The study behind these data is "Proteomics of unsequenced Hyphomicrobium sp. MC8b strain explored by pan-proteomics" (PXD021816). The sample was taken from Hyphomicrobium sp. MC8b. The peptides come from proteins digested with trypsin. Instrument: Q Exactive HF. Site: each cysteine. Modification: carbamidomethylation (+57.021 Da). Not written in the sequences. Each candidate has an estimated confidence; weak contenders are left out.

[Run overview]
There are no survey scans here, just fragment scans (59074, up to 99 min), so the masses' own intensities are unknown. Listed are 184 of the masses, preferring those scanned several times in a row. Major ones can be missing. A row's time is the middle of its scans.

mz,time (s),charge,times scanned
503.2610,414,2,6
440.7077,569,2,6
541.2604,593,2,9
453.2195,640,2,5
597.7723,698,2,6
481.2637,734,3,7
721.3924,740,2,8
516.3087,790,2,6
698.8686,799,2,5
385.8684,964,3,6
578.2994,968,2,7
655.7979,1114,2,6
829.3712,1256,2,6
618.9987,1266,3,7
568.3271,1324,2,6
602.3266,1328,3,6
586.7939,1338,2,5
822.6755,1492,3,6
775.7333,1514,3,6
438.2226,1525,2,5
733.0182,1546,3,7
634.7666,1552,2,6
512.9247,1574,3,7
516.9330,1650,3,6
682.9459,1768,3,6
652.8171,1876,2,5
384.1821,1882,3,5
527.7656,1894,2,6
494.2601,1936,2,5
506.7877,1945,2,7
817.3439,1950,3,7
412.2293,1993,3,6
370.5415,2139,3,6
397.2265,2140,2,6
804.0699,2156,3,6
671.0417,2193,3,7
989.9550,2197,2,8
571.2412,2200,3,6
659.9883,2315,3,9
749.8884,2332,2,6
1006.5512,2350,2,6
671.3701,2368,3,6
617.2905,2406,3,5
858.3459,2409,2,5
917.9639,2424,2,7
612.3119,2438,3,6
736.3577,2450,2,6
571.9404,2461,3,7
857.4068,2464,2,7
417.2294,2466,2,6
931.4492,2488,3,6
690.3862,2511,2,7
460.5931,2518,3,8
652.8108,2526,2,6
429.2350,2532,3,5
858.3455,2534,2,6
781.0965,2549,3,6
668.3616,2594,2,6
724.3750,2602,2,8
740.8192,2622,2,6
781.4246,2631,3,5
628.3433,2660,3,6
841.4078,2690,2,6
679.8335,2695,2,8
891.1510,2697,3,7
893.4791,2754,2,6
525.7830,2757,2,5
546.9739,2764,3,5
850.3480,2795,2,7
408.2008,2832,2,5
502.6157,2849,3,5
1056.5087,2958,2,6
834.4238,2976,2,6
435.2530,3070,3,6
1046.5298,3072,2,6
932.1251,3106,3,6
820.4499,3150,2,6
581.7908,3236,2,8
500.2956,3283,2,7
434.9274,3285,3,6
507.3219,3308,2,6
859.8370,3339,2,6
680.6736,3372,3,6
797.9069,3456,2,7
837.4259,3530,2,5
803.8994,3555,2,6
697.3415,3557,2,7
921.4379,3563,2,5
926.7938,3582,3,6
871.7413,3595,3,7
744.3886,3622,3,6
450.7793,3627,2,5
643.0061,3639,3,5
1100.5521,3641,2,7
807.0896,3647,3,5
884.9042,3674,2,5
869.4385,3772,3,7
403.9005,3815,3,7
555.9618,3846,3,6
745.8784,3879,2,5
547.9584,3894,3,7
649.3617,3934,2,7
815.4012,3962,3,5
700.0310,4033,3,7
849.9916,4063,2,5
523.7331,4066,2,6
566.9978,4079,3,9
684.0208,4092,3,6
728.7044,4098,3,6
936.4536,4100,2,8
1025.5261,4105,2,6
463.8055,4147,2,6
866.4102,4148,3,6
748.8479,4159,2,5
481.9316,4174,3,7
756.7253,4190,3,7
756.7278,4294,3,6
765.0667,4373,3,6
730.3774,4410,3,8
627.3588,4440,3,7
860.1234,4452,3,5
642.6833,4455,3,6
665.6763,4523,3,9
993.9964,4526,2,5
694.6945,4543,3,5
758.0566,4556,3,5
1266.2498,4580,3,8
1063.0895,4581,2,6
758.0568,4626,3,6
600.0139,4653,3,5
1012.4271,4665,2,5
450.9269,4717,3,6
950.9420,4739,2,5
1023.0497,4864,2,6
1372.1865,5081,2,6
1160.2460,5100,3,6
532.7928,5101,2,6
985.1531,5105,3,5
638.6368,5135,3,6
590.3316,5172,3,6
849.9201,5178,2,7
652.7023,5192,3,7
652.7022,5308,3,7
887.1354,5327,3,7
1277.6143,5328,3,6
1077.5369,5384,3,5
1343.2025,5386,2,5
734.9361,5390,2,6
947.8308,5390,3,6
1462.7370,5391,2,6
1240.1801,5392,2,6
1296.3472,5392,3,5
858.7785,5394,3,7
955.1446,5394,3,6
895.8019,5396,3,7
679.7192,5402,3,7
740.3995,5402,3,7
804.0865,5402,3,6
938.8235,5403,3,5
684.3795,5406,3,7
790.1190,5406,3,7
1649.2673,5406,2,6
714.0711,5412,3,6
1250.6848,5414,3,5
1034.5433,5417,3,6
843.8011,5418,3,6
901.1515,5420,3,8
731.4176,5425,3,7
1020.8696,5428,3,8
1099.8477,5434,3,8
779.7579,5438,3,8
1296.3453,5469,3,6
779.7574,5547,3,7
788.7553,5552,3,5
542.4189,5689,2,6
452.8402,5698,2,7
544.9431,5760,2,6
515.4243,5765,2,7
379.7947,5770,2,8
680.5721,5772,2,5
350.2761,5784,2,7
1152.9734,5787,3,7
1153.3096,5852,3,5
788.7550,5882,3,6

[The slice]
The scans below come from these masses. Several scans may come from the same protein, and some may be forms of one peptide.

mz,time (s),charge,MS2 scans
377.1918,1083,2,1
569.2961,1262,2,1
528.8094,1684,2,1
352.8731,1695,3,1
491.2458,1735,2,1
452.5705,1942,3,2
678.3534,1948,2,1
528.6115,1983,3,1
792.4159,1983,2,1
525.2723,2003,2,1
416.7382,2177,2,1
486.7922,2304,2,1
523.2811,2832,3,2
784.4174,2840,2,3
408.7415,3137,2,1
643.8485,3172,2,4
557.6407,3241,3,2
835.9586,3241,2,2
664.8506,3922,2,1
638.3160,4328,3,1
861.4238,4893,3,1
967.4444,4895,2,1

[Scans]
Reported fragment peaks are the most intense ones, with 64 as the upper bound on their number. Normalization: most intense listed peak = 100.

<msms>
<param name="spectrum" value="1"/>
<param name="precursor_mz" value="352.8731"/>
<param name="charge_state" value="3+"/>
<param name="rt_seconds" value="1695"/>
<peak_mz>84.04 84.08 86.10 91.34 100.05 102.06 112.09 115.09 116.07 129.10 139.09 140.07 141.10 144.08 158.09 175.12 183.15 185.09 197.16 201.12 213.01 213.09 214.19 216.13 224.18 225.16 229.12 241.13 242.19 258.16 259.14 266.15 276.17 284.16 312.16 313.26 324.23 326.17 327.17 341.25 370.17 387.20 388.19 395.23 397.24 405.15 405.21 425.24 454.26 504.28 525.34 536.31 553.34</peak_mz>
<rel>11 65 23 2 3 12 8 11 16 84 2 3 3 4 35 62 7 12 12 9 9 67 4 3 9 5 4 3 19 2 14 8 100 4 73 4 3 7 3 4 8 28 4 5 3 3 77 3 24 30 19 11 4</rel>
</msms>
Putative peptide: KLPDVVETR, probability 99%
Protein: Glyoxylate reductase (HYPDE_41643, N0BHT9, Hyphomicrobium denitrificans)
What each peak is:
- y2, 276.17
- y3, 405.21
- PDV internal, 312.16
- PD internal, 213.09
- imm K-NH3, 84.08
- y1, 175.12
- y1-NH3, 158.09
- y4, 504.28
- y3-H2O, 387.20
- b4, 454.26
- imm L/I, 86.10
- b2, 242.19
- a5, 525.34
- y2-NH3, 259.14
- PD-CO internal, 185.09
- imm E, 102.06
- b5-NH3, 536.31
- imm E-H2O, 84.04
- VE-CO internal, 201.12
- b2-H2O, 224.18
- imm R-NH3, 112.09
- LPD internal, 326.17
- b2-NH3, 225.16
- a2, 214.19
- b5, 553.34
- VE internal, 229.12
- y3-NH3, 388.19
- y2-H2O, 258.16

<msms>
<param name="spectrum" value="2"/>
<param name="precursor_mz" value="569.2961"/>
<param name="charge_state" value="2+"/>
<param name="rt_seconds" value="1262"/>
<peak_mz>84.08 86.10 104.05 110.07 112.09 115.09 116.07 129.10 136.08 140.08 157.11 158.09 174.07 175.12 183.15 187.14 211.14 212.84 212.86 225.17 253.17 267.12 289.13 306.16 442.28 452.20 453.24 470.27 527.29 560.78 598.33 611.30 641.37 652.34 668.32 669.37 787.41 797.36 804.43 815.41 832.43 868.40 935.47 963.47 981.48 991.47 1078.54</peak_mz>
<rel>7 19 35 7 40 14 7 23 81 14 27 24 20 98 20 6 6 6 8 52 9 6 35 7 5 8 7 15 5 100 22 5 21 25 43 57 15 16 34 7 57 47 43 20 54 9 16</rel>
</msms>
Putative peptide: RLAEGAAYMR, probability 99%
Protein: Glyoxylate reductase (HYPDE_41643, N0BHT9, Hyphomicrobium denitrificans)
What each peak is:
- precursor-NH3^2, 560.78
- y1, 175.12
- imm Y, 136.08
- b8, 832.43
- b7, 669.37
- y9, 981.48
- y8, 868.40
- a9, 935.47
- y6, 668.32
- imm R-NH3, 112.09
- imm M, 104.05
- y2-NH3, 289.13
- a8, 804.43
- y1-H2O, 157.11
- b7-NH3, 652.34
- y1-NH3, 158.09
- b6, 598.33
- a7, 641.37
- b9, 963.47
- imm L/I, 86.10
- y7, 797.36
- b4, 470.27
- b2-NH3, 253.17
- y3-NH3, 452.20
- b4-NH3, 453.24
- y2, 306.16
- b8-NH3, 815.41
- a4, 442.28
- b5, 527.29
- y5, 611.30

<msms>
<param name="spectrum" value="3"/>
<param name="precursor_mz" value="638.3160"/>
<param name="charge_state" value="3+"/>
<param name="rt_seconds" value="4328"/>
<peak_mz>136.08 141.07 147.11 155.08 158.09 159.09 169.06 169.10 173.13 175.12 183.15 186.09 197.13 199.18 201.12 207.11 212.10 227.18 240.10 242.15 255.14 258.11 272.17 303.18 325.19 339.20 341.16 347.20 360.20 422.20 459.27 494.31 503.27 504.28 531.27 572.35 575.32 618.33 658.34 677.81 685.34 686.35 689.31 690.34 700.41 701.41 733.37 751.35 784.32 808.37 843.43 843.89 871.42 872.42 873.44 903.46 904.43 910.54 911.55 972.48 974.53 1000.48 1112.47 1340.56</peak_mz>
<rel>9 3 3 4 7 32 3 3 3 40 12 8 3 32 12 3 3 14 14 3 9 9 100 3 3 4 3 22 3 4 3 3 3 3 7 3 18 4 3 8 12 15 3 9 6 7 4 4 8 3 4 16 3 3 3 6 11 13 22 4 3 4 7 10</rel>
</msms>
Putative peptide: LIANFGTGVDNVDLDTAR, carrying a sodium ion in place of a proton (+21.982 Da) at an undetermined site, probability 90%
Protein: Glyoxylate reductase (HYPDE_41643, N0BHT9, Hyphomicrobium denitrificans)
What each peak is:
- y1, 175.12
- a2, 199.18
- y3, 347.20
- y5, 575.32
- y16^2, 843.89
- b2, 227.18
- y6, 690.34
- y13^2, 677.81
- y1-NH3, 158.09
- y8, 903.46
- y14^2, 751.35
- y15^2, 808.37

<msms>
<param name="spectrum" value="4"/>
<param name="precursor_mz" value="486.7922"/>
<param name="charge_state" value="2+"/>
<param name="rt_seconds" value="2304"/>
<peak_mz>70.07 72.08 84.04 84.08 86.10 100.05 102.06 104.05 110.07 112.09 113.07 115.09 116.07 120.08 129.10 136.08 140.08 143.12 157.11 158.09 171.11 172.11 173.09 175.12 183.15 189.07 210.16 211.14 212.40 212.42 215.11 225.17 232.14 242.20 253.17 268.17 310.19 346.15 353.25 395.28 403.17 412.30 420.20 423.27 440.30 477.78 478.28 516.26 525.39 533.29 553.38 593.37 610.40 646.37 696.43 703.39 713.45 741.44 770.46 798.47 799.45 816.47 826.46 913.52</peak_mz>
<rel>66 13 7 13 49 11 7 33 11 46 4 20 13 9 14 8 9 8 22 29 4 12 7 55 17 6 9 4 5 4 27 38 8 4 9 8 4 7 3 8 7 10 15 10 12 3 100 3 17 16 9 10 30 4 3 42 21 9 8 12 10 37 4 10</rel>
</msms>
Putative peptide: RLGIIGMGR, probability 99%
Protein: Glyoxylate reductase (HYPDE_41643, N0BHT9, Hyphomicrobium denitrificans)
What each peak is:
- precursor-NH3^2, 478.28
- y1, 175.12
- imm L/I, 86.10
- imm R-NH3, 112.09
- y7, 703.39
- y8, 816.47
- imm M, 104.05
- b6, 610.40
- y1-NH3, 158.09
- y2-NH3, 215.11
- y1-H2O, 157.11
- a7, 713.45
- a5, 525.39
- y5, 533.29
- y4, 420.20
- b4, 440.30
- b8, 798.47
- b6-NH3, 593.37
- y8-NH3, 799.45
- a4, 412.30
- b4-NH3, 423.27
- b2-NH3, 253.17
- b5, 553.38
- b7, 741.44
- LG-CO internal, 143.12
- y2, 232.14
- y3-NH3, 346.15
- y4-NH3, 403.17
- GM internal, 189.07
- b3-NH3, 310.19
- a2, 242.20
- y6, 646.37
- LG internal, 171.11
- y5-NH3, 516.26
- precursor-H2O^2, 477.78

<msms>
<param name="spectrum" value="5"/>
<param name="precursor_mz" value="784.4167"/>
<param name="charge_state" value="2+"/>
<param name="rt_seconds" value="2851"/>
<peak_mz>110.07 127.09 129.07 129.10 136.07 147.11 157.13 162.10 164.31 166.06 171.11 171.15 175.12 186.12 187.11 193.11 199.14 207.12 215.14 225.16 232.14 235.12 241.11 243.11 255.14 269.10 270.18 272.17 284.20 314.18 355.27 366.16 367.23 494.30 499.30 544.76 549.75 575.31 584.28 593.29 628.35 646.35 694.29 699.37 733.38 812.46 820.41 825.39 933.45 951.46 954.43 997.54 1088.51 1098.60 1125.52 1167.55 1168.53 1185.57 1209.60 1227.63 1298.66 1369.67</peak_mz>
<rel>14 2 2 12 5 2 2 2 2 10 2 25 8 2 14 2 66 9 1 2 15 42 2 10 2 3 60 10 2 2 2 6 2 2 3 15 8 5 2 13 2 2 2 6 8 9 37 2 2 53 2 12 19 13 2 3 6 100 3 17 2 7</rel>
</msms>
Putative peptide: VVALPHMSSATIEGR, probability 99%
Protein: Glyoxylate reductase (HYPDE_41643, N0BHT9, Hyphomicrobium denitrificans)
What each peak is:
- y11, 1185.57
- b2, 199.14
- b3, 270.18
- y9, 951.46
- PH internal, 235.12
- y8, 820.41
- a2, 171.15
- y10, 1088.51
- y2, 232.14
- y10^2, 544.76
- imm H, 110.07
- y11^2, 593.29
- PH-CO internal, 207.12
- y7, 733.38
- y1, 175.12
- y11-NH3, 1168.53
- PHM internal, 366.16
- y5, 575.31
- y11-H2O, 1167.55
- HM internal, 269.10
- y11-H2O^2, 584.28
- VA internal, 171.11
- VAL internal, 284.20
- y6, 646.35
- TI internal, 215.14

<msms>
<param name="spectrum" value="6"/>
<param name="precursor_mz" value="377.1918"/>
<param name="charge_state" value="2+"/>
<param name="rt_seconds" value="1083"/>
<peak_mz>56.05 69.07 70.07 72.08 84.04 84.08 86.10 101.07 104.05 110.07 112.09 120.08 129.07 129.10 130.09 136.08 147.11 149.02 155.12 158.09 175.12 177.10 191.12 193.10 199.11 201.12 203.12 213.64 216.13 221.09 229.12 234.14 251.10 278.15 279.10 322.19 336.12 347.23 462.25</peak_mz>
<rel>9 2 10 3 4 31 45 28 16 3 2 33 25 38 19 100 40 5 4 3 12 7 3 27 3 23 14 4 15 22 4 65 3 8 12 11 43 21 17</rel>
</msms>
Putative peptide: AGYDISK, probability 85%
Protein: a variant or close relative of N-acetyltransferase domain-containing protein (SAMN04488557_4083, A0A1I7NWK7, Hyphomicrobium facile)
What each peak is:
- imm Y, 136.08
- y2, 234.14
- imm L/I, 86.10
- GYD internal, 336.12
- y1, 147.11
- y1-H2O, 129.10
- imm K-NH3, 84.08
- a2, 101.07
- GY-CO internal, 193.10
- b2, 129.07
- IS internal, 201.12
- GY internal, 221.09
- y3, 347.23
- y1-NH3, 130.09
- y4, 462.25
- y2-H2O, 216.13
- YD internal, 279.10
- DI internal, 229.12
- YD-CO internal, 251.10

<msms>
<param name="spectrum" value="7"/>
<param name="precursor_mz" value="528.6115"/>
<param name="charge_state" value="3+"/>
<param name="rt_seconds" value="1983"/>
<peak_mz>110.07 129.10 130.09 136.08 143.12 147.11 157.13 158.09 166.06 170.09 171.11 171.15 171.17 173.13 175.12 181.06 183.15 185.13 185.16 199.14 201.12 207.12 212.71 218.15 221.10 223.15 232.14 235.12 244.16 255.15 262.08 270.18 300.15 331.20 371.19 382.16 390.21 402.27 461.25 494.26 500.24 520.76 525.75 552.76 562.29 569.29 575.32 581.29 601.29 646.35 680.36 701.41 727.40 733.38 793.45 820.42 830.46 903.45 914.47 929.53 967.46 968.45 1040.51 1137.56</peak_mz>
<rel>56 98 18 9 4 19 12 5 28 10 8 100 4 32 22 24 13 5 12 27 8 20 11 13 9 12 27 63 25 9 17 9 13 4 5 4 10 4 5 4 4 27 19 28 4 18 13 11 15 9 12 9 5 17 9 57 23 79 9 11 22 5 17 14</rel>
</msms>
Against scan 5, the neutral mass is about 15.99 Da heavier. Recurring here: that scan's b2, b3, y1, y2, y5, y6, y7 and y8. Moved by the same mass, divided by the ion's charge: scan 5's y9 to 967.46, y10^2 to 552.76, y11^2 to 601.29.
Putative peptide: VVALPHM(ox)SSATIEGR, probability 99%
Protein: Glyoxylate reductase (HYPDE_41643, N0BHT9, Hyphomicrobium denitrificans)
What each peak is:
- a2, 171.15
- y9-CH4SO, 903.45
- y8, 820.42
- imm H, 110.07
- y10^2, 552.76
- y2, 232.14
- b2, 199.14
- y10-CH4SO^2, 520.76
- y9, 967.46
- y1, 175.12
- y11-CH4SO^2, 569.29
- y7, 733.38
- y10-CH4SO, 1040.51
- y11^2, 601.29
- y11-CH4SO, 1137.56
- IEG internal, 300.15
- y5, 575.32
- y6, 646.35
- b3, 270.18
- y1-NH3, 158.09
- PHM(ox) internal, 382.16
Another precursor seems to contribute: KVEALDALAK, charge 2, m/z 529.32; its peaks: y1 147.11, y2 218.15, y4 402.27, b7 727.40, y8 830.46, y9 929.53

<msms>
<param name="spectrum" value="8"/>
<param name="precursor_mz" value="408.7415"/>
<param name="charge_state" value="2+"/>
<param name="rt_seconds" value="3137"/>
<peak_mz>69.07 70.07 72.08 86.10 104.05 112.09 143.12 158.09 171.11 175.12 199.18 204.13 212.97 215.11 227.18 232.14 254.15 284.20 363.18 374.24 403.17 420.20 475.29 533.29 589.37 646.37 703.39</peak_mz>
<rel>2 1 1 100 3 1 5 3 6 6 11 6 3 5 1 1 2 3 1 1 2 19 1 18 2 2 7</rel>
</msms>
Against scan 4, this peptide measures about 156.10 Da lighter. Recurring here: scan 4's y1, y2, y4, y5, y6 and y7. Moved by the same mass: scan 4's b4 to 284.20 (b3 here).
Putative peptide: LGIIGMGR, probability 99%
Protein: Glyoxylate reductase (HYPDE_41643, N0BHT9, Hyphomicrobium denitrificans)
What each peak is:
- imm L/I, 86.10
- y4, 420.20
- y5, 533.29
- II-CO internal, 199.18
- y7, 703.39
- y1, 175.12
- b2, 171.11
- a2, 143.12
- y2-NH3, 215.11
- y1-NH3, 158.09
- imm M, 104.05
- b3, 284.20
- y4-NH3, 403.17
- y6, 646.37
- imm R-NH3, 112.09
- y2, 232.14
- y3, 363.18
- II internal, 227.18

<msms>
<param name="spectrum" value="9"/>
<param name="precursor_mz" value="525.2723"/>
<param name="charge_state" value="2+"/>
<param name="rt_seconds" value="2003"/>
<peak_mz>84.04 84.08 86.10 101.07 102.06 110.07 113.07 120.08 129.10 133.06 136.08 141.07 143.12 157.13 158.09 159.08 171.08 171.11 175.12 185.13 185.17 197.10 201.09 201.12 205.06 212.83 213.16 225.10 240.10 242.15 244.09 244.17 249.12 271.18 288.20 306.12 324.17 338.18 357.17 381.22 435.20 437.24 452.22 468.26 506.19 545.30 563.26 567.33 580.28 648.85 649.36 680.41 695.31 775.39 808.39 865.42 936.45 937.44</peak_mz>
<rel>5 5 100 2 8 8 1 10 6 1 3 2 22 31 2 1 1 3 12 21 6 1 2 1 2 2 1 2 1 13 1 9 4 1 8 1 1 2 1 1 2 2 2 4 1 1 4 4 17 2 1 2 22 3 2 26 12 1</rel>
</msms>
Putative peptide: LAGIDQNYR, probability 99%
What each peak is:
- imm L/I, 86.10
- a2, 157.13
- y7, 865.42
- y5, 695.31
- GI-CO internal, 143.12
- b2, 185.13
- y4, 580.28
- b3, 242.15
- y1, 175.12
- y8, 936.45
- imm Q-NH3, 84.04
- y4-NH3, 563.26
- imm Y, 136.08
- GI internal, 171.11
- y6, 808.39
- y3, 452.22
- y1-NH3, 158.09
- y3-NH3, 435.20
- y2, 338.18
- imm Q, 101.07
- DQ internal, 244.09
- IDQ internal, 357.17
Another precursor seems to contribute: M(ox)GTAEVESALVSHPK, charge 3, m/z 524.60; its peaks: b2 205.06, y2 244.17, y3 381.22, y4 468.26, b5 506.19, y5 567.33, y6 680.41

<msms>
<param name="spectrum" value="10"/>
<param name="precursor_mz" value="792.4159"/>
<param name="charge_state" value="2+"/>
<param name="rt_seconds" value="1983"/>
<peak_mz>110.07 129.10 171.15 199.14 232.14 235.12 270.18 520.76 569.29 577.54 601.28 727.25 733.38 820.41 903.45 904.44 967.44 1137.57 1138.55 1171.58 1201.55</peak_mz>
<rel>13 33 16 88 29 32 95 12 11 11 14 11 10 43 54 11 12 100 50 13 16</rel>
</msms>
Same neutral mass as scan 7, in a different charge state and at about the same time. The peaks in common include that scan's b2, b3, y2, y7, y8, y9 and y11^2.
Putative peptide: VVALPHM(ox)SSATIEGR, probability 99%
Protein: Glyoxylate reductase (HYPDE_41643, N0BHT9, Hyphomicrobium denitrificans)
What each peak is:
- b3, 270.18
- b2, 199.14
- y9-CH4SO, 903.45
- y8, 820.41
- PH internal, 235.12
- y2, 232.14
- a2, 171.15
- y11, 1201.55
- y11^2, 601.28
- imm H, 110.07
- y9, 967.44
- y11-CH4SO^2, 569.29
- y7, 733.38

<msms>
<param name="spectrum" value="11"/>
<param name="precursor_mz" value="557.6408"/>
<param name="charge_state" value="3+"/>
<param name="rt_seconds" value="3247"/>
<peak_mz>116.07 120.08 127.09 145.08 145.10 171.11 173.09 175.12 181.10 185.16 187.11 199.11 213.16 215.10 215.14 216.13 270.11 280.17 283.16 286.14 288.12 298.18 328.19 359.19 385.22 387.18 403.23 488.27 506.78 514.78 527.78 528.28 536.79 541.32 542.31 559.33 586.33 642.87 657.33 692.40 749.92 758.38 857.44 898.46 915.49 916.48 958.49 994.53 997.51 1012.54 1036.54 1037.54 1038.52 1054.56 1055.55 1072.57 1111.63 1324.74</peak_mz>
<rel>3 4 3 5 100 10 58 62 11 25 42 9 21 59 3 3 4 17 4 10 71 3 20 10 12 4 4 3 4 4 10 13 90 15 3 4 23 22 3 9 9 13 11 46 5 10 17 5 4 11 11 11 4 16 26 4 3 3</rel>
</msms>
Putative peptide: TADVLVPTVTDRIDR, probability 99%
Protein: a variant or close relative of Glyoxylate reductase (HYPDE_41643, N0BHT9, Hyphomicrobium denitrificans)
What each peak is:
- a2, 145.10
- y9^2, 536.79
- b3, 288.12
- y1, 175.12
- DV internal, 215.10
- b2, 173.09
- DV-CO internal, 187.11
- y9-NH3, 1055.55
- VL-CO internal, 185.16
- y10^2, 586.33
- y11^2, 642.87
- VL internal, 213.16
- DVL internal, 328.19
- y8-NH3, 958.49
- y4^2, 280.17
- y9-H2O, 1054.56
- y4-H2O, 541.32
- y6-NH3, 758.38
- y9-NH3^2, 528.28
- y3-H2O, 385.22
- PT-H2O internal, 181.10
- y7-NH3, 857.44
- ADV internal, 286.14
- y9-H2O^2, 527.78
- PT-CO internal, 171.11
- a4, 359.19
- PT internal, 199.11
- y13^2, 749.92
- y12^2, 692.40
- y9, 1072.57
- b3-H2O, 270.11
- y4, 559.33
- y3, 403.23
- b4, 387.18
- y4-NH3, 542.31
- y8^2, 488.27
- y5-NH3, 657.33
- VPT internal, 298.18

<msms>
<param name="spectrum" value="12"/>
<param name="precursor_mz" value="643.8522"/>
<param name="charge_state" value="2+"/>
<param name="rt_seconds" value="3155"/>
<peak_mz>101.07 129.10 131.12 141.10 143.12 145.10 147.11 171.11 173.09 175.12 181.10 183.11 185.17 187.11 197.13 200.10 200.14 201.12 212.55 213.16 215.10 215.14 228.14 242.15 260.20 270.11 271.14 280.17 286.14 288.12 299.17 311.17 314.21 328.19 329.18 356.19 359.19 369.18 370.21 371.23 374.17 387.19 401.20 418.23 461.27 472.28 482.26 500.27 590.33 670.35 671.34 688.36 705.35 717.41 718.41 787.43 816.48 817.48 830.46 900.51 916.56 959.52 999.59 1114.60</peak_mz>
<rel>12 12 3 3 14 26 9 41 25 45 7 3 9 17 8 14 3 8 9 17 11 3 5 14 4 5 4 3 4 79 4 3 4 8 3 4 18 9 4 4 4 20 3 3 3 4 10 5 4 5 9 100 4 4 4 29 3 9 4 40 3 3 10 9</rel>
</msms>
Compared with scan 11, the neutral mass is about 384.21 Da lighter. Recurring here: that scan's b2, b3, b4 and y1. Shifted by that mass: scan 11's y9 to 688.36 (y6 here).
Putative peptide: TADVLVPTVTDR, probability 99%
Protein: a variant or close relative of Glyoxylate reductase (HYPDE_41643, N0BHT9, Hyphomicrobium denitrificans)
What each peak is:
- y6, 688.36
- b3, 288.12
- y1, 175.12
- y8, 900.51
- y7, 787.43
- a2, 145.10
- b2, 173.09
- b4, 387.19
- a4, 359.19
- DV-CO internal, 187.11
- VL internal, 213.16
- DV internal, 215.10
- y9, 999.59
- b5-H2O, 482.26
- b4-H2O, 369.18
- VL-CO internal, 185.17
- y6-NH3, 671.34
- y10, 1114.60
- DVL internal, 328.19
- VP internal, 197.13
- TV internal, 201.12
- y6-H2O, 670.35
- b5, 500.27
- b3-H2O, 270.11
- ADV internal, 286.14
- y3-NH3, 374.17
- a5, 472.28
- TV-H2O internal, 183.11

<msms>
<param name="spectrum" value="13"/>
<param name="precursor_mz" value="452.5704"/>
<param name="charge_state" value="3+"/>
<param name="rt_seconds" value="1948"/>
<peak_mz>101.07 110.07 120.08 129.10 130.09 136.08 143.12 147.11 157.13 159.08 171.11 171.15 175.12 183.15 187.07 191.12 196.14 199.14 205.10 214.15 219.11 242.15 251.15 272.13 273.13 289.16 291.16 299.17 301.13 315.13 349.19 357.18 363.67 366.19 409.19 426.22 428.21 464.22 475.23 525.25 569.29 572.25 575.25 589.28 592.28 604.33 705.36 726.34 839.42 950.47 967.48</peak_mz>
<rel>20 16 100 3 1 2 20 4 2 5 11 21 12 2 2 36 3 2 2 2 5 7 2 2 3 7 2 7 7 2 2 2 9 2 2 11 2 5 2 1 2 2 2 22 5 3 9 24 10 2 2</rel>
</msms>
Putative peptide: AFGLQIHYHNR, probability 99%
Protein: Glyoxylate reductase (HYPDE_41643, N0BHT9, Hyphomicrobium denitrificans)
What each peak is:
- imm F, 120.08
- a2, 191.12
- y5, 726.34
- y4, 589.28
- GL-CO internal, 143.12
- imm Q, 101.07
- imm H, 110.07
- y1, 175.12
- GL internal, 171.11
- y3, 426.22
- y6, 839.42
- y5^2, 363.67
- y2, 289.16
- GLQ internal, 299.17
- HY internal, 301.13
- LQ internal, 242.15
- b2, 219.11
- HY-CO internal, 273.13
- y3-NH3, 409.19
- y7, 967.48
- FG internal, 205.10
- IH internal, 251.15
- y7-NH3, 950.47
- y4-NH3, 572.25
- imm Y, 136.08
- y9^2, 569.29
- y2-NH3, 272.13
- LQ-CO internal, 214.15

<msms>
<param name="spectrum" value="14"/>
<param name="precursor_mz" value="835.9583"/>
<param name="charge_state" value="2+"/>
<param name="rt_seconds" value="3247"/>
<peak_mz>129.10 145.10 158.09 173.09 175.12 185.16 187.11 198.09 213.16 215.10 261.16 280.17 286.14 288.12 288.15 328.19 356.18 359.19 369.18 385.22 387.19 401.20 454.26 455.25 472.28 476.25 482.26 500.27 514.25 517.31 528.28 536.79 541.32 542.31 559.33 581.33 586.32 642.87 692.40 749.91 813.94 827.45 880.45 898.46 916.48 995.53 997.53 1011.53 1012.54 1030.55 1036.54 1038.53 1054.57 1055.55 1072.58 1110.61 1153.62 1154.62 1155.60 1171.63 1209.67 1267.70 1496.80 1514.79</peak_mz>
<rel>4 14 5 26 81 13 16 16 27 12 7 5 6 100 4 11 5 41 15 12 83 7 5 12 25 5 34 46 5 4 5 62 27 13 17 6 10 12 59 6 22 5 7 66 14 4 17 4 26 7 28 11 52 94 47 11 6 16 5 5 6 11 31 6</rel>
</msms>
Same neutral mass as scan 11, at another charge and at about the same time. Recurring here: scan 11's y1, y4, y9, y9^2, y10^2, y11^2, y12^2 and y13^2.
Putative peptide: TADVLVPTVTDRIDR, probability 99%
Protein: a variant or close relative of Glyoxylate reductase (HYPDE_41643, N0BHT9, Hyphomicrobium denitrificans)
What each peak is:
- b3, 288.12
- y9-NH3, 1055.55
- b4, 387.19
- y1, 175.12
- y9^2, 536.79
- y12^2, 692.40
- y9-H2O, 1054.57
- y9, 1072.58
- b5, 500.27
- a4, 359.19
- b5-H2O, 482.26
- b14, 1496.80
- y4-H2O, 541.32
- VL internal, 213.16
- b2, 173.09
- a5, 472.28
- y4, 559.33
- y10-NH3, 1154.62
- DV-CO internal, 187.11
- b4-H2O, 369.18
- a2, 145.10
- VL-CO internal, 185.16
- y3-H2O, 385.22
- y11^2, 642.87
- DV internal, 215.10
- y11-NH3, 1267.70
- DVL internal, 328.19
- y10^2, 586.32
- ADV internal, 286.14
- y13^2, 749.91
- b6-H2O, 581.33
- precursor-NH3^2, 827.45
- PTVTD internal, 514.25
- y10, 1171.63
- y1-NH3, 158.09

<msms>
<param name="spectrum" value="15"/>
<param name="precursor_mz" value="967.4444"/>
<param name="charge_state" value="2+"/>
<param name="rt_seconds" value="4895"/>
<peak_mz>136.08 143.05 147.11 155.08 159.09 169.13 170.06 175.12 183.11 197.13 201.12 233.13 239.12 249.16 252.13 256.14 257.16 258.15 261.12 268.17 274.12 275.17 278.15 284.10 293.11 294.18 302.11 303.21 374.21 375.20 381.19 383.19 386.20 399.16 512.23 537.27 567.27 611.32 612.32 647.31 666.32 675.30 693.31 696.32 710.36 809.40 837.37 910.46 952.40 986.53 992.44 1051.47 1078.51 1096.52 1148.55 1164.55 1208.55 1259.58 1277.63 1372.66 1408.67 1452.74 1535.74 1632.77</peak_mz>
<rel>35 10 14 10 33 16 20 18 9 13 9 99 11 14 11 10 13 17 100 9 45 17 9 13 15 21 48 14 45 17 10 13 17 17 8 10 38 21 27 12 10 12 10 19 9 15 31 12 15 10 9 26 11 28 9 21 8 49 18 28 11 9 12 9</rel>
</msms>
Putative peptide: DWPYLYEGTLEYEQK, probability 99%
Protein: N-acetyltransferase domain-containing protein (SAMN04488557_4083, A0A1I7NWK7, Hyphomicrobium facile)
What each peak is:
- y10, 1259.58
- b2, 302.11
- PYL internal, 374.21
- a2, 274.12
- y4, 567.27
- imm Y, 136.08
- imm W, 159.09
- y9, 1096.52
- y11, 1372.66
- y5, 696.32
- b3, 399.16
- y3-H2O, 386.20
- y2, 275.17
- y2-NH3, 258.15
- y6, 809.40
- y1, 147.11
- y2-H2O, 257.16
- b2-H2O, 284.10
- b5, 675.30
- a5, 647.31
- y12, 1535.74
- y7, 910.46
- y9-H2O, 1078.51
- PYLYE internal, 666.32
- PYLY internal, 537.27
- y13, 1632.77

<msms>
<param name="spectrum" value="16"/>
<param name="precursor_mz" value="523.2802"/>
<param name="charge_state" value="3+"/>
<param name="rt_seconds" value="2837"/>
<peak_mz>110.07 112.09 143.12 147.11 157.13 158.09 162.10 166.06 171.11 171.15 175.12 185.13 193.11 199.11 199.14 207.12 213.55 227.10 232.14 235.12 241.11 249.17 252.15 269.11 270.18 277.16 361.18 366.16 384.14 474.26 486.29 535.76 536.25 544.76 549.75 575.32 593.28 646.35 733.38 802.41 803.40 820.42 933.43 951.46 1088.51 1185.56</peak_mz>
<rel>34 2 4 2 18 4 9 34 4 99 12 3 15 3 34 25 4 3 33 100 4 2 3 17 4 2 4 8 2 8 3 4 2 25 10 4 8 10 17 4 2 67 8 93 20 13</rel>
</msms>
Same neutral mass as scan 5, in a different charge state and at about the same time. The peaks in common include scan 5's y6, y7, y8, y9, y10, y10^2, y11 and y11^2.
Putative peptide: VVALPHMSSATIEGR, probability 99%
Protein: Glyoxylate reductase (HYPDE_41643, N0BHT9, Hyphomicrobium denitrificans)
What each peak is:
- PH internal, 235.12
- a2, 171.15
- y9, 951.46
- y8, 820.42
- imm H, 110.07
- b2, 199.14
- y2, 232.14
- y10^2, 544.76
- PH-CO internal, 207.12
- y10, 1088.51
- AL-CO internal, 157.13
- y7, 733.38
- HM internal, 269.11
- y11, 1185.56
- y1, 175.12
- y6, 646.35
- y4, 474.26
- y11^2, 593.28
- PHM internal, 366.16
- VA internal, 171.11
- y5, 575.32
- HM-CO internal, 241.11
- VA-CO internal, 143.12
- y8-H2O, 802.41
- y3, 361.18
- y1-NH3, 158.09
- y10-H2O^2, 535.76
- b3, 270.18
- AL internal, 185.13
- y10-NH3^2, 536.25
- imm R-NH3, 112.09

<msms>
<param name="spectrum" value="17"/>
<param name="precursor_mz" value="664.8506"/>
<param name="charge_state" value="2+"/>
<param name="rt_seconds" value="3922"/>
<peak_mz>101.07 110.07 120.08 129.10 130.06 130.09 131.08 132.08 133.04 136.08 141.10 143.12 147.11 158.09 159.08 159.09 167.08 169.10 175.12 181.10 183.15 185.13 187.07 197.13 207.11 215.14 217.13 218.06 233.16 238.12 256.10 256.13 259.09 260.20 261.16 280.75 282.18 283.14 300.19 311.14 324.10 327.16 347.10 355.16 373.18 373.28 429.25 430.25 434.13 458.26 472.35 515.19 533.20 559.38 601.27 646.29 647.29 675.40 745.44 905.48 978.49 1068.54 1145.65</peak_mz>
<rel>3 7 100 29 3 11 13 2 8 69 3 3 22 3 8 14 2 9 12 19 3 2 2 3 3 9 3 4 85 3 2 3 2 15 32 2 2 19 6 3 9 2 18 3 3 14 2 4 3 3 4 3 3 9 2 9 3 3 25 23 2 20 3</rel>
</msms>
Putative peptide: IFYCGESVLLK, probability 99%
Protein: N-acetyltransferase domain-containing protein (SAMN04488557_4083, A0A1I7NWK7, Hyphomicrobium facile)
What each peak is:
- imm F, 120.08
- a2, 233.16
- imm Y, 136.08
- b2, 261.16
- y1-H2O, 129.10
- y7, 745.44
- y8, 905.48
- y1, 147.11
- y9, 1068.54
- FY-CO internal, 283.14
- CGE internal, 347.10
- y2, 260.20
- y3, 373.28
- y1-NH3, 130.09
- YC internal, 324.10
- y5, 559.38
- GE-CO internal, 159.08
- imm C(cam), 133.04
- SVL internal, 300.19
- y4, 472.35
- CG internal, 218.06
- CGES internal, 434.13
- FY internal, 311.14
- GE internal, 187.07

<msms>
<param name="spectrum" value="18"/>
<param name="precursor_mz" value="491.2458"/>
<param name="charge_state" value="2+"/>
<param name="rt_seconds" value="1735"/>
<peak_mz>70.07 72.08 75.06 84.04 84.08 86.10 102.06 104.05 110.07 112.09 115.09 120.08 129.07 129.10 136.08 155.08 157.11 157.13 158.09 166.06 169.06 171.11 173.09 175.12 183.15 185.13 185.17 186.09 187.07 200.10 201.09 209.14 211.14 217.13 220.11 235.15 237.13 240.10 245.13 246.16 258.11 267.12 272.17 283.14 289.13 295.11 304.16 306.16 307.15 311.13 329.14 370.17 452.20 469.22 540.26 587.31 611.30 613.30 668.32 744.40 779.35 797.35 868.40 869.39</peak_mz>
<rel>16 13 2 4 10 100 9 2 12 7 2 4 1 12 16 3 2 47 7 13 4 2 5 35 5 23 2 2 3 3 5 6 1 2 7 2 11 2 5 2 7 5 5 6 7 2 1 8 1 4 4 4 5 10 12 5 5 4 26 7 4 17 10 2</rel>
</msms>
Against scan 2, this peptide measures about 156.10 Da lighter. Shared peaks include scan 2's y1, y2, y5, y6 and y8.
Putative peptide: LAEGAAYMR, probability 99%
Protein: Glyoxylate reductase (HYPDE_41643, N0BHT9, Hyphomicrobium denitrificans)
What each peak is:
- imm L/I, 86.10
- a2, 157.13
- y1, 175.12
- y6, 668.32
- b2, 185.13
- imm Y, 136.08
- y4, 540.26
- y3, 469.22
- y8, 868.40
- imm E, 102.06
- y2, 306.16
- imm R-NH3, 112.09
- y2-NH3, 289.13
- y1-NH3, 158.09
- AEG internal, 258.11
- y5, 611.30
- AE-CO internal, 173.09
- y3-NH3, 452.20
- YM-CO internal, 267.12
- AE internal, 201.09
- y7-H2O, 779.35
- imm E-H2O, 84.04
- EG-H2O internal, 169.06
- AEGA internal, 329.14
- EG internal, 187.07
- GAA internal, 200.10
- y1-H2O, 157.11
- imm M, 104.05
- YM internal, 295.11
- AEG-H2O internal, 240.10
- GA internal, 129.07

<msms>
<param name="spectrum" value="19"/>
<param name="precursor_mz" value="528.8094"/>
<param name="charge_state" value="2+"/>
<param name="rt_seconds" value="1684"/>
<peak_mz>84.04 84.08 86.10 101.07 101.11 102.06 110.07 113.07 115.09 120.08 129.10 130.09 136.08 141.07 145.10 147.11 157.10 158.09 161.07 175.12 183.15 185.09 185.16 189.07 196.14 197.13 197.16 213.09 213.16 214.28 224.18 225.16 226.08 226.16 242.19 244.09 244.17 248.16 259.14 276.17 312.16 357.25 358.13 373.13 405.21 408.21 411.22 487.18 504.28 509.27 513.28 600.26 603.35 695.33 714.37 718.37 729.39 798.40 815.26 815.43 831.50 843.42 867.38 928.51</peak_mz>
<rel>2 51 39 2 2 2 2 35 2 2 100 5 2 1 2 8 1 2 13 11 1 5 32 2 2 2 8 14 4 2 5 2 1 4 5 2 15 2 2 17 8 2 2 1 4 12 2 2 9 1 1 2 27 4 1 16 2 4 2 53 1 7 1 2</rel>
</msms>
Same neutral mass as scan 1, at another charge and at about the same time. The peaks in common include that scan's b2, y1, y2, y3 and y4.
Putative peptide: KLPDVVETR, probability 90%
Protein: Glyoxylate reductase (HYPDE_41643, N0BHT9, Hyphomicrobium denitrificans)
What each peak is:
- y7, 815.43
- imm K-NH3, 84.08
- imm L/I, 86.10
- y5, 603.35
- y2, 276.17
- y6, 718.37
- y7^2, 408.21
- y1, 175.12
- y4, 504.28
- PDV internal, 312.16
- b2, 242.19
- b2-H2O, 224.18
- y3, 405.21
- y7-NH3, 798.40
- a1, 101.11
- imm E-H2O, 84.04
- PDVV internal, 411.22
- imm E, 102.06
- y8, 928.51
- y2-NH3, 259.14
- b2-NH3, 225.16
- y1-NH3, 158.09

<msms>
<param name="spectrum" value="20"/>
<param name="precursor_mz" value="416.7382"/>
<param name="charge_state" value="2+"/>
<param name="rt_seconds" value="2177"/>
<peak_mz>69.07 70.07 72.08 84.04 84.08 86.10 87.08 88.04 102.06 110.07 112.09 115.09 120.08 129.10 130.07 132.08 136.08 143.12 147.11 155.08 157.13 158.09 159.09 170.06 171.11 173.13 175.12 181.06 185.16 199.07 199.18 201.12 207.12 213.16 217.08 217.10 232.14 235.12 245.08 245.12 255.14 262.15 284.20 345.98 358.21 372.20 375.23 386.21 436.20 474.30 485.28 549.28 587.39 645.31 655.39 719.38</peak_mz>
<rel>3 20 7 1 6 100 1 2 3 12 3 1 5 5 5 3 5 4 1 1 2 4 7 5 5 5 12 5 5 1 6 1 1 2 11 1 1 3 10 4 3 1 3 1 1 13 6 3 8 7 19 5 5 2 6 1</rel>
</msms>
Compared with scan 8, the neutral mass is about 15.99 Da heavier. Shared peaks include scan 8's b2, b3, y1 and y2. Moved by the same mass: that scan's y4 to 436.20, y5 to 549.28, y7 to 719.38.
Putative peptide: LGIIGM(ox)GR, probability 99%
Protein: Glyoxylate reductase (HYPDE_41643, N0BHT9, Hyphomicrobium denitrificans)
What each peak is:
- imm L/I, 86.10
- y5-CH4SO, 485.28
- y4-CH4SO, 372.20
- y1, 175.12
- y4, 436.20
- y7-CH4SO, 655.39
- y5, 549.28
- b2, 171.11
- a2, 143.12
- y1-NH3, 158.09
- imm R-NH3, 112.09
- b3, 284.20
- y2, 232.14
- y7, 719.38

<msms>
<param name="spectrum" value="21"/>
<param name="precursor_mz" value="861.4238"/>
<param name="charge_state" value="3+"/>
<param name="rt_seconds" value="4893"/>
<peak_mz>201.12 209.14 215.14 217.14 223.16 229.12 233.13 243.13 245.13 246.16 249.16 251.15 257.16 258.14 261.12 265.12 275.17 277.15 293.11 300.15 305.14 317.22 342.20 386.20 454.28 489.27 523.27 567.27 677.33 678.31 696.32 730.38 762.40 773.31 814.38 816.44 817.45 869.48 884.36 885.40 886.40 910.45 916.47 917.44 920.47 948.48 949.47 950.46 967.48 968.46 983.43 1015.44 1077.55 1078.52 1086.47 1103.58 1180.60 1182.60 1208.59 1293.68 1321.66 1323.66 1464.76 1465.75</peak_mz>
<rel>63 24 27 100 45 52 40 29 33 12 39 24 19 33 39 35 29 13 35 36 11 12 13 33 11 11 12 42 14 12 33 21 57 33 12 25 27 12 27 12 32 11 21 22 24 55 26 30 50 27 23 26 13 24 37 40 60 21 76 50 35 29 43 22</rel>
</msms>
Putative peptide: MIVFRDWPYLYEGTLEYEQK picked at isotope +2, probability 99%
Protein: N-acetyltransferase domain-containing protein (SAMN04488557_4083, A0A1I7NWK7, Hyphomicrobium facile)
What each peak is:
- a2, 217.14
- b9, 1208.59
- a9, 1180.60
- b6, 762.40
- b7, 948.48
- y8, 967.48
- a10, 1293.68
- y4, 567.27
- b10, 1321.66
- b2, 245.13
- y3-H2O, 386.20
- y2-NH3, 258.14
- y5, 696.32
- y8-NH3, 950.46
- y2, 275.17
- y8-H2O, 949.47
- a7, 920.47
- y9-H2O, 1078.52
- y5-H2O, 678.31
- b8^2, 523.27
- y7, 910.45

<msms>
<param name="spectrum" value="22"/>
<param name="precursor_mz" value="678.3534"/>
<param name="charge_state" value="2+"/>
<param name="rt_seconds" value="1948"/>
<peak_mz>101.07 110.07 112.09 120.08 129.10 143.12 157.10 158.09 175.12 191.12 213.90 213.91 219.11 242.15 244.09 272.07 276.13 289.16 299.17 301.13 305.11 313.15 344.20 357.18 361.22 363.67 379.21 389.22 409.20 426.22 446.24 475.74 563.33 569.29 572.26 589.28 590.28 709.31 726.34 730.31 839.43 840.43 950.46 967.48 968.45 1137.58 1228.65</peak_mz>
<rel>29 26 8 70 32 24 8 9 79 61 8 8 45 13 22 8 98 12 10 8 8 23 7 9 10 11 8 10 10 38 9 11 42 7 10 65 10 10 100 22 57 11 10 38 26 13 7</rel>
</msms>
The same neutral mass as scan 13, at another charge and at about the same time. Shared peaks include scan 13's y2, y3, y4, y5, y5^2, y6, y7 and y9^2.
Putative peptide: AFGLQIHYHNR, probability 99%
Protein: Glyoxylate reductase (HYPDE_41643, N0BHT9, Hyphomicrobium denitrificans)
What each peak is:
- y5, 726.34
- b3, 276.13
- y1, 175.12
- imm F, 120.08
- y4, 589.28
- a2, 191.12
- y6, 839.43
- b2, 219.11
- y7, 967.48
- y3, 426.22
- imm Q, 101.07
- imm H, 110.07
- LQ internal, 242.15
- y9, 1137.58
- y2, 289.16
- y7-NH3^2, 475.74
- y5^2, 363.67
- b4, 389.22
- y7-NH3, 950.46
- a4, 361.22
- y3-NH3, 409.20
- GLQ internal, 299.17
- y4-NH3, 572.26
- y5-NH3, 709.31
- y1-NH3, 158.09
- FGLQ internal, 446.24
- imm R-NH3, 112.09
- HY internal, 301.13
- QIH internal, 379.21
- y9^2, 569.29

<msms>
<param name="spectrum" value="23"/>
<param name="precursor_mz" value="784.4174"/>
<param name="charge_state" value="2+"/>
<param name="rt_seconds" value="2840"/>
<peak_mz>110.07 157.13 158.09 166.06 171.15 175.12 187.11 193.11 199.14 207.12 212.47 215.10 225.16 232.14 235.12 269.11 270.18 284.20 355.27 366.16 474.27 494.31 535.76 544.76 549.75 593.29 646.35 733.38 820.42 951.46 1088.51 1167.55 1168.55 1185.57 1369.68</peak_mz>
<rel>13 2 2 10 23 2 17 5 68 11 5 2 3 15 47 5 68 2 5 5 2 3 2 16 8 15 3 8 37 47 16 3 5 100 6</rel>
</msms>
The same precursor as scan 5 and at about the same time. Shared peaks include scan 5's y6, y7, y8, y9, y10, y10^2, y11 and y11^2.
Putative peptide: VVALPHMSSATIEGR, probability 99%
Protein: Glyoxylate reductase (HYPDE_41643, N0BHT9, Hyphomicrobium denitrificans)
What each peak is:
- y11, 1185.57
- b2, 199.14
- b3, 270.18
- PH internal, 235.12
- y9, 951.46
- y8, 820.42
- a2, 171.15
- y10^2, 544.76
- y10, 1088.51
- y2, 232.14
- y11^2, 593.29
- imm H, 110.07
- PH-CO internal, 207.12
- y7, 733.38
- y13, 1369.68
- y11-NH3, 1168.55
- HM internal, 269.11
- PHM internal, 366.16
- y11-H2O, 1167.55
- y6, 646.35
- VAL internal, 284.20
- y1, 175.12
- y10-H2O^2, 535.76
- y4, 474.27
- y1-NH3, 158.09

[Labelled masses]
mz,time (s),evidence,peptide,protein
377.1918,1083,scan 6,AGYDISK,a variant or close relative of N-acetyltransferase domain-containing protein (A0A1I7NWK7)
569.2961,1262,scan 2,RLAEGAAYMR,Glyoxylate reductase (N0BHT9)
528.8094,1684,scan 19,KLPDVVETR,Glyoxylate reductase (N0BHT9)
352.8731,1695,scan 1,KLPDVVETR,Glyoxylate reductase (N0BHT9)
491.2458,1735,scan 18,LAEGAAYMR,Glyoxylate reductase (N0BHT9)
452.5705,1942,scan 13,AFGLQIHYHNR,Glyoxylate reductase (N0BHT9)
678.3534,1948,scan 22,AFGLQIHYHNR,Glyoxylate reductase (N0BHT9)
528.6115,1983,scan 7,VVALPHM(ox)SSATIEGR,Glyoxylate reductase (N0BHT9)
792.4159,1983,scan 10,VVALPHM(ox)SSATIEGR,Glyoxylate reductase (N0BHT9)
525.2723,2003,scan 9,LAGIDQNYR,-
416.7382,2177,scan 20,LGIIGM(ox)GR,Glyoxylate reductase (N0BHT9)
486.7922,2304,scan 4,RLGIIGMGR,Glyoxylate reductase (N0BHT9)
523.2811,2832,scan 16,VVALPHMSSATIEGR,Glyoxylate reductase (N0BHT9)
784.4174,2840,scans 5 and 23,VVALPHMSSATIEGR,Glyoxylate reductase (N0BHT9)
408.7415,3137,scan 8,LGIIGMGR,Glyoxylate reductase (N0BHT9)
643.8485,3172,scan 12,TADVLVPTVTDR,a variant or close relative of Glyoxylate reductase (N0BHT9)
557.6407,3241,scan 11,TADVLVPTVTDRIDR,a variant or close relative of Glyoxylate reductase (N0BHT9)
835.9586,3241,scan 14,TADVLVPTVTDRIDR,a variant or close relative of Glyoxylate reductase (N0BHT9)
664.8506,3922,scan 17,IFYCGESVLLK,N-acetyltransferase domain-containing protein (A0A1I7NWK7)
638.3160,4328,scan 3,"LIANFGTGVDNVDLDTAR, carrying a sodium ion in place of a proton (+21.982 Da) at an undetermined site",Glyoxylate reductase (N0BHT9)
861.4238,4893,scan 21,MIVFRDWPYLYEGTLEYEQK picked at isotope +2,N-acetyltransferase domain-containing protein (A0A1I7NWK7)
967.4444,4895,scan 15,DWPYLYEGTLEYEQK,N-acetyltransferase domain-containing protein (A0A1I7NWK7)

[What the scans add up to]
- Scans 1, 2, 3, 4, 5, 7, 8, 10, 11, 12, 13, 14, 16, 18, 19, 20, 22 and 23: 10 peptides of Glyoxylate reductase (HYPDE_41643, N0BHT9, Hyphomicrobium denitrificans) or of its close relatives.
- Scans 6, 15, 17 and 21: 4 peptides of N-acetyltransferase domain-containing protein (SAMN04488557_4083, A0A1I7NWK7, Hyphomicrobium facile) or of its close relatives.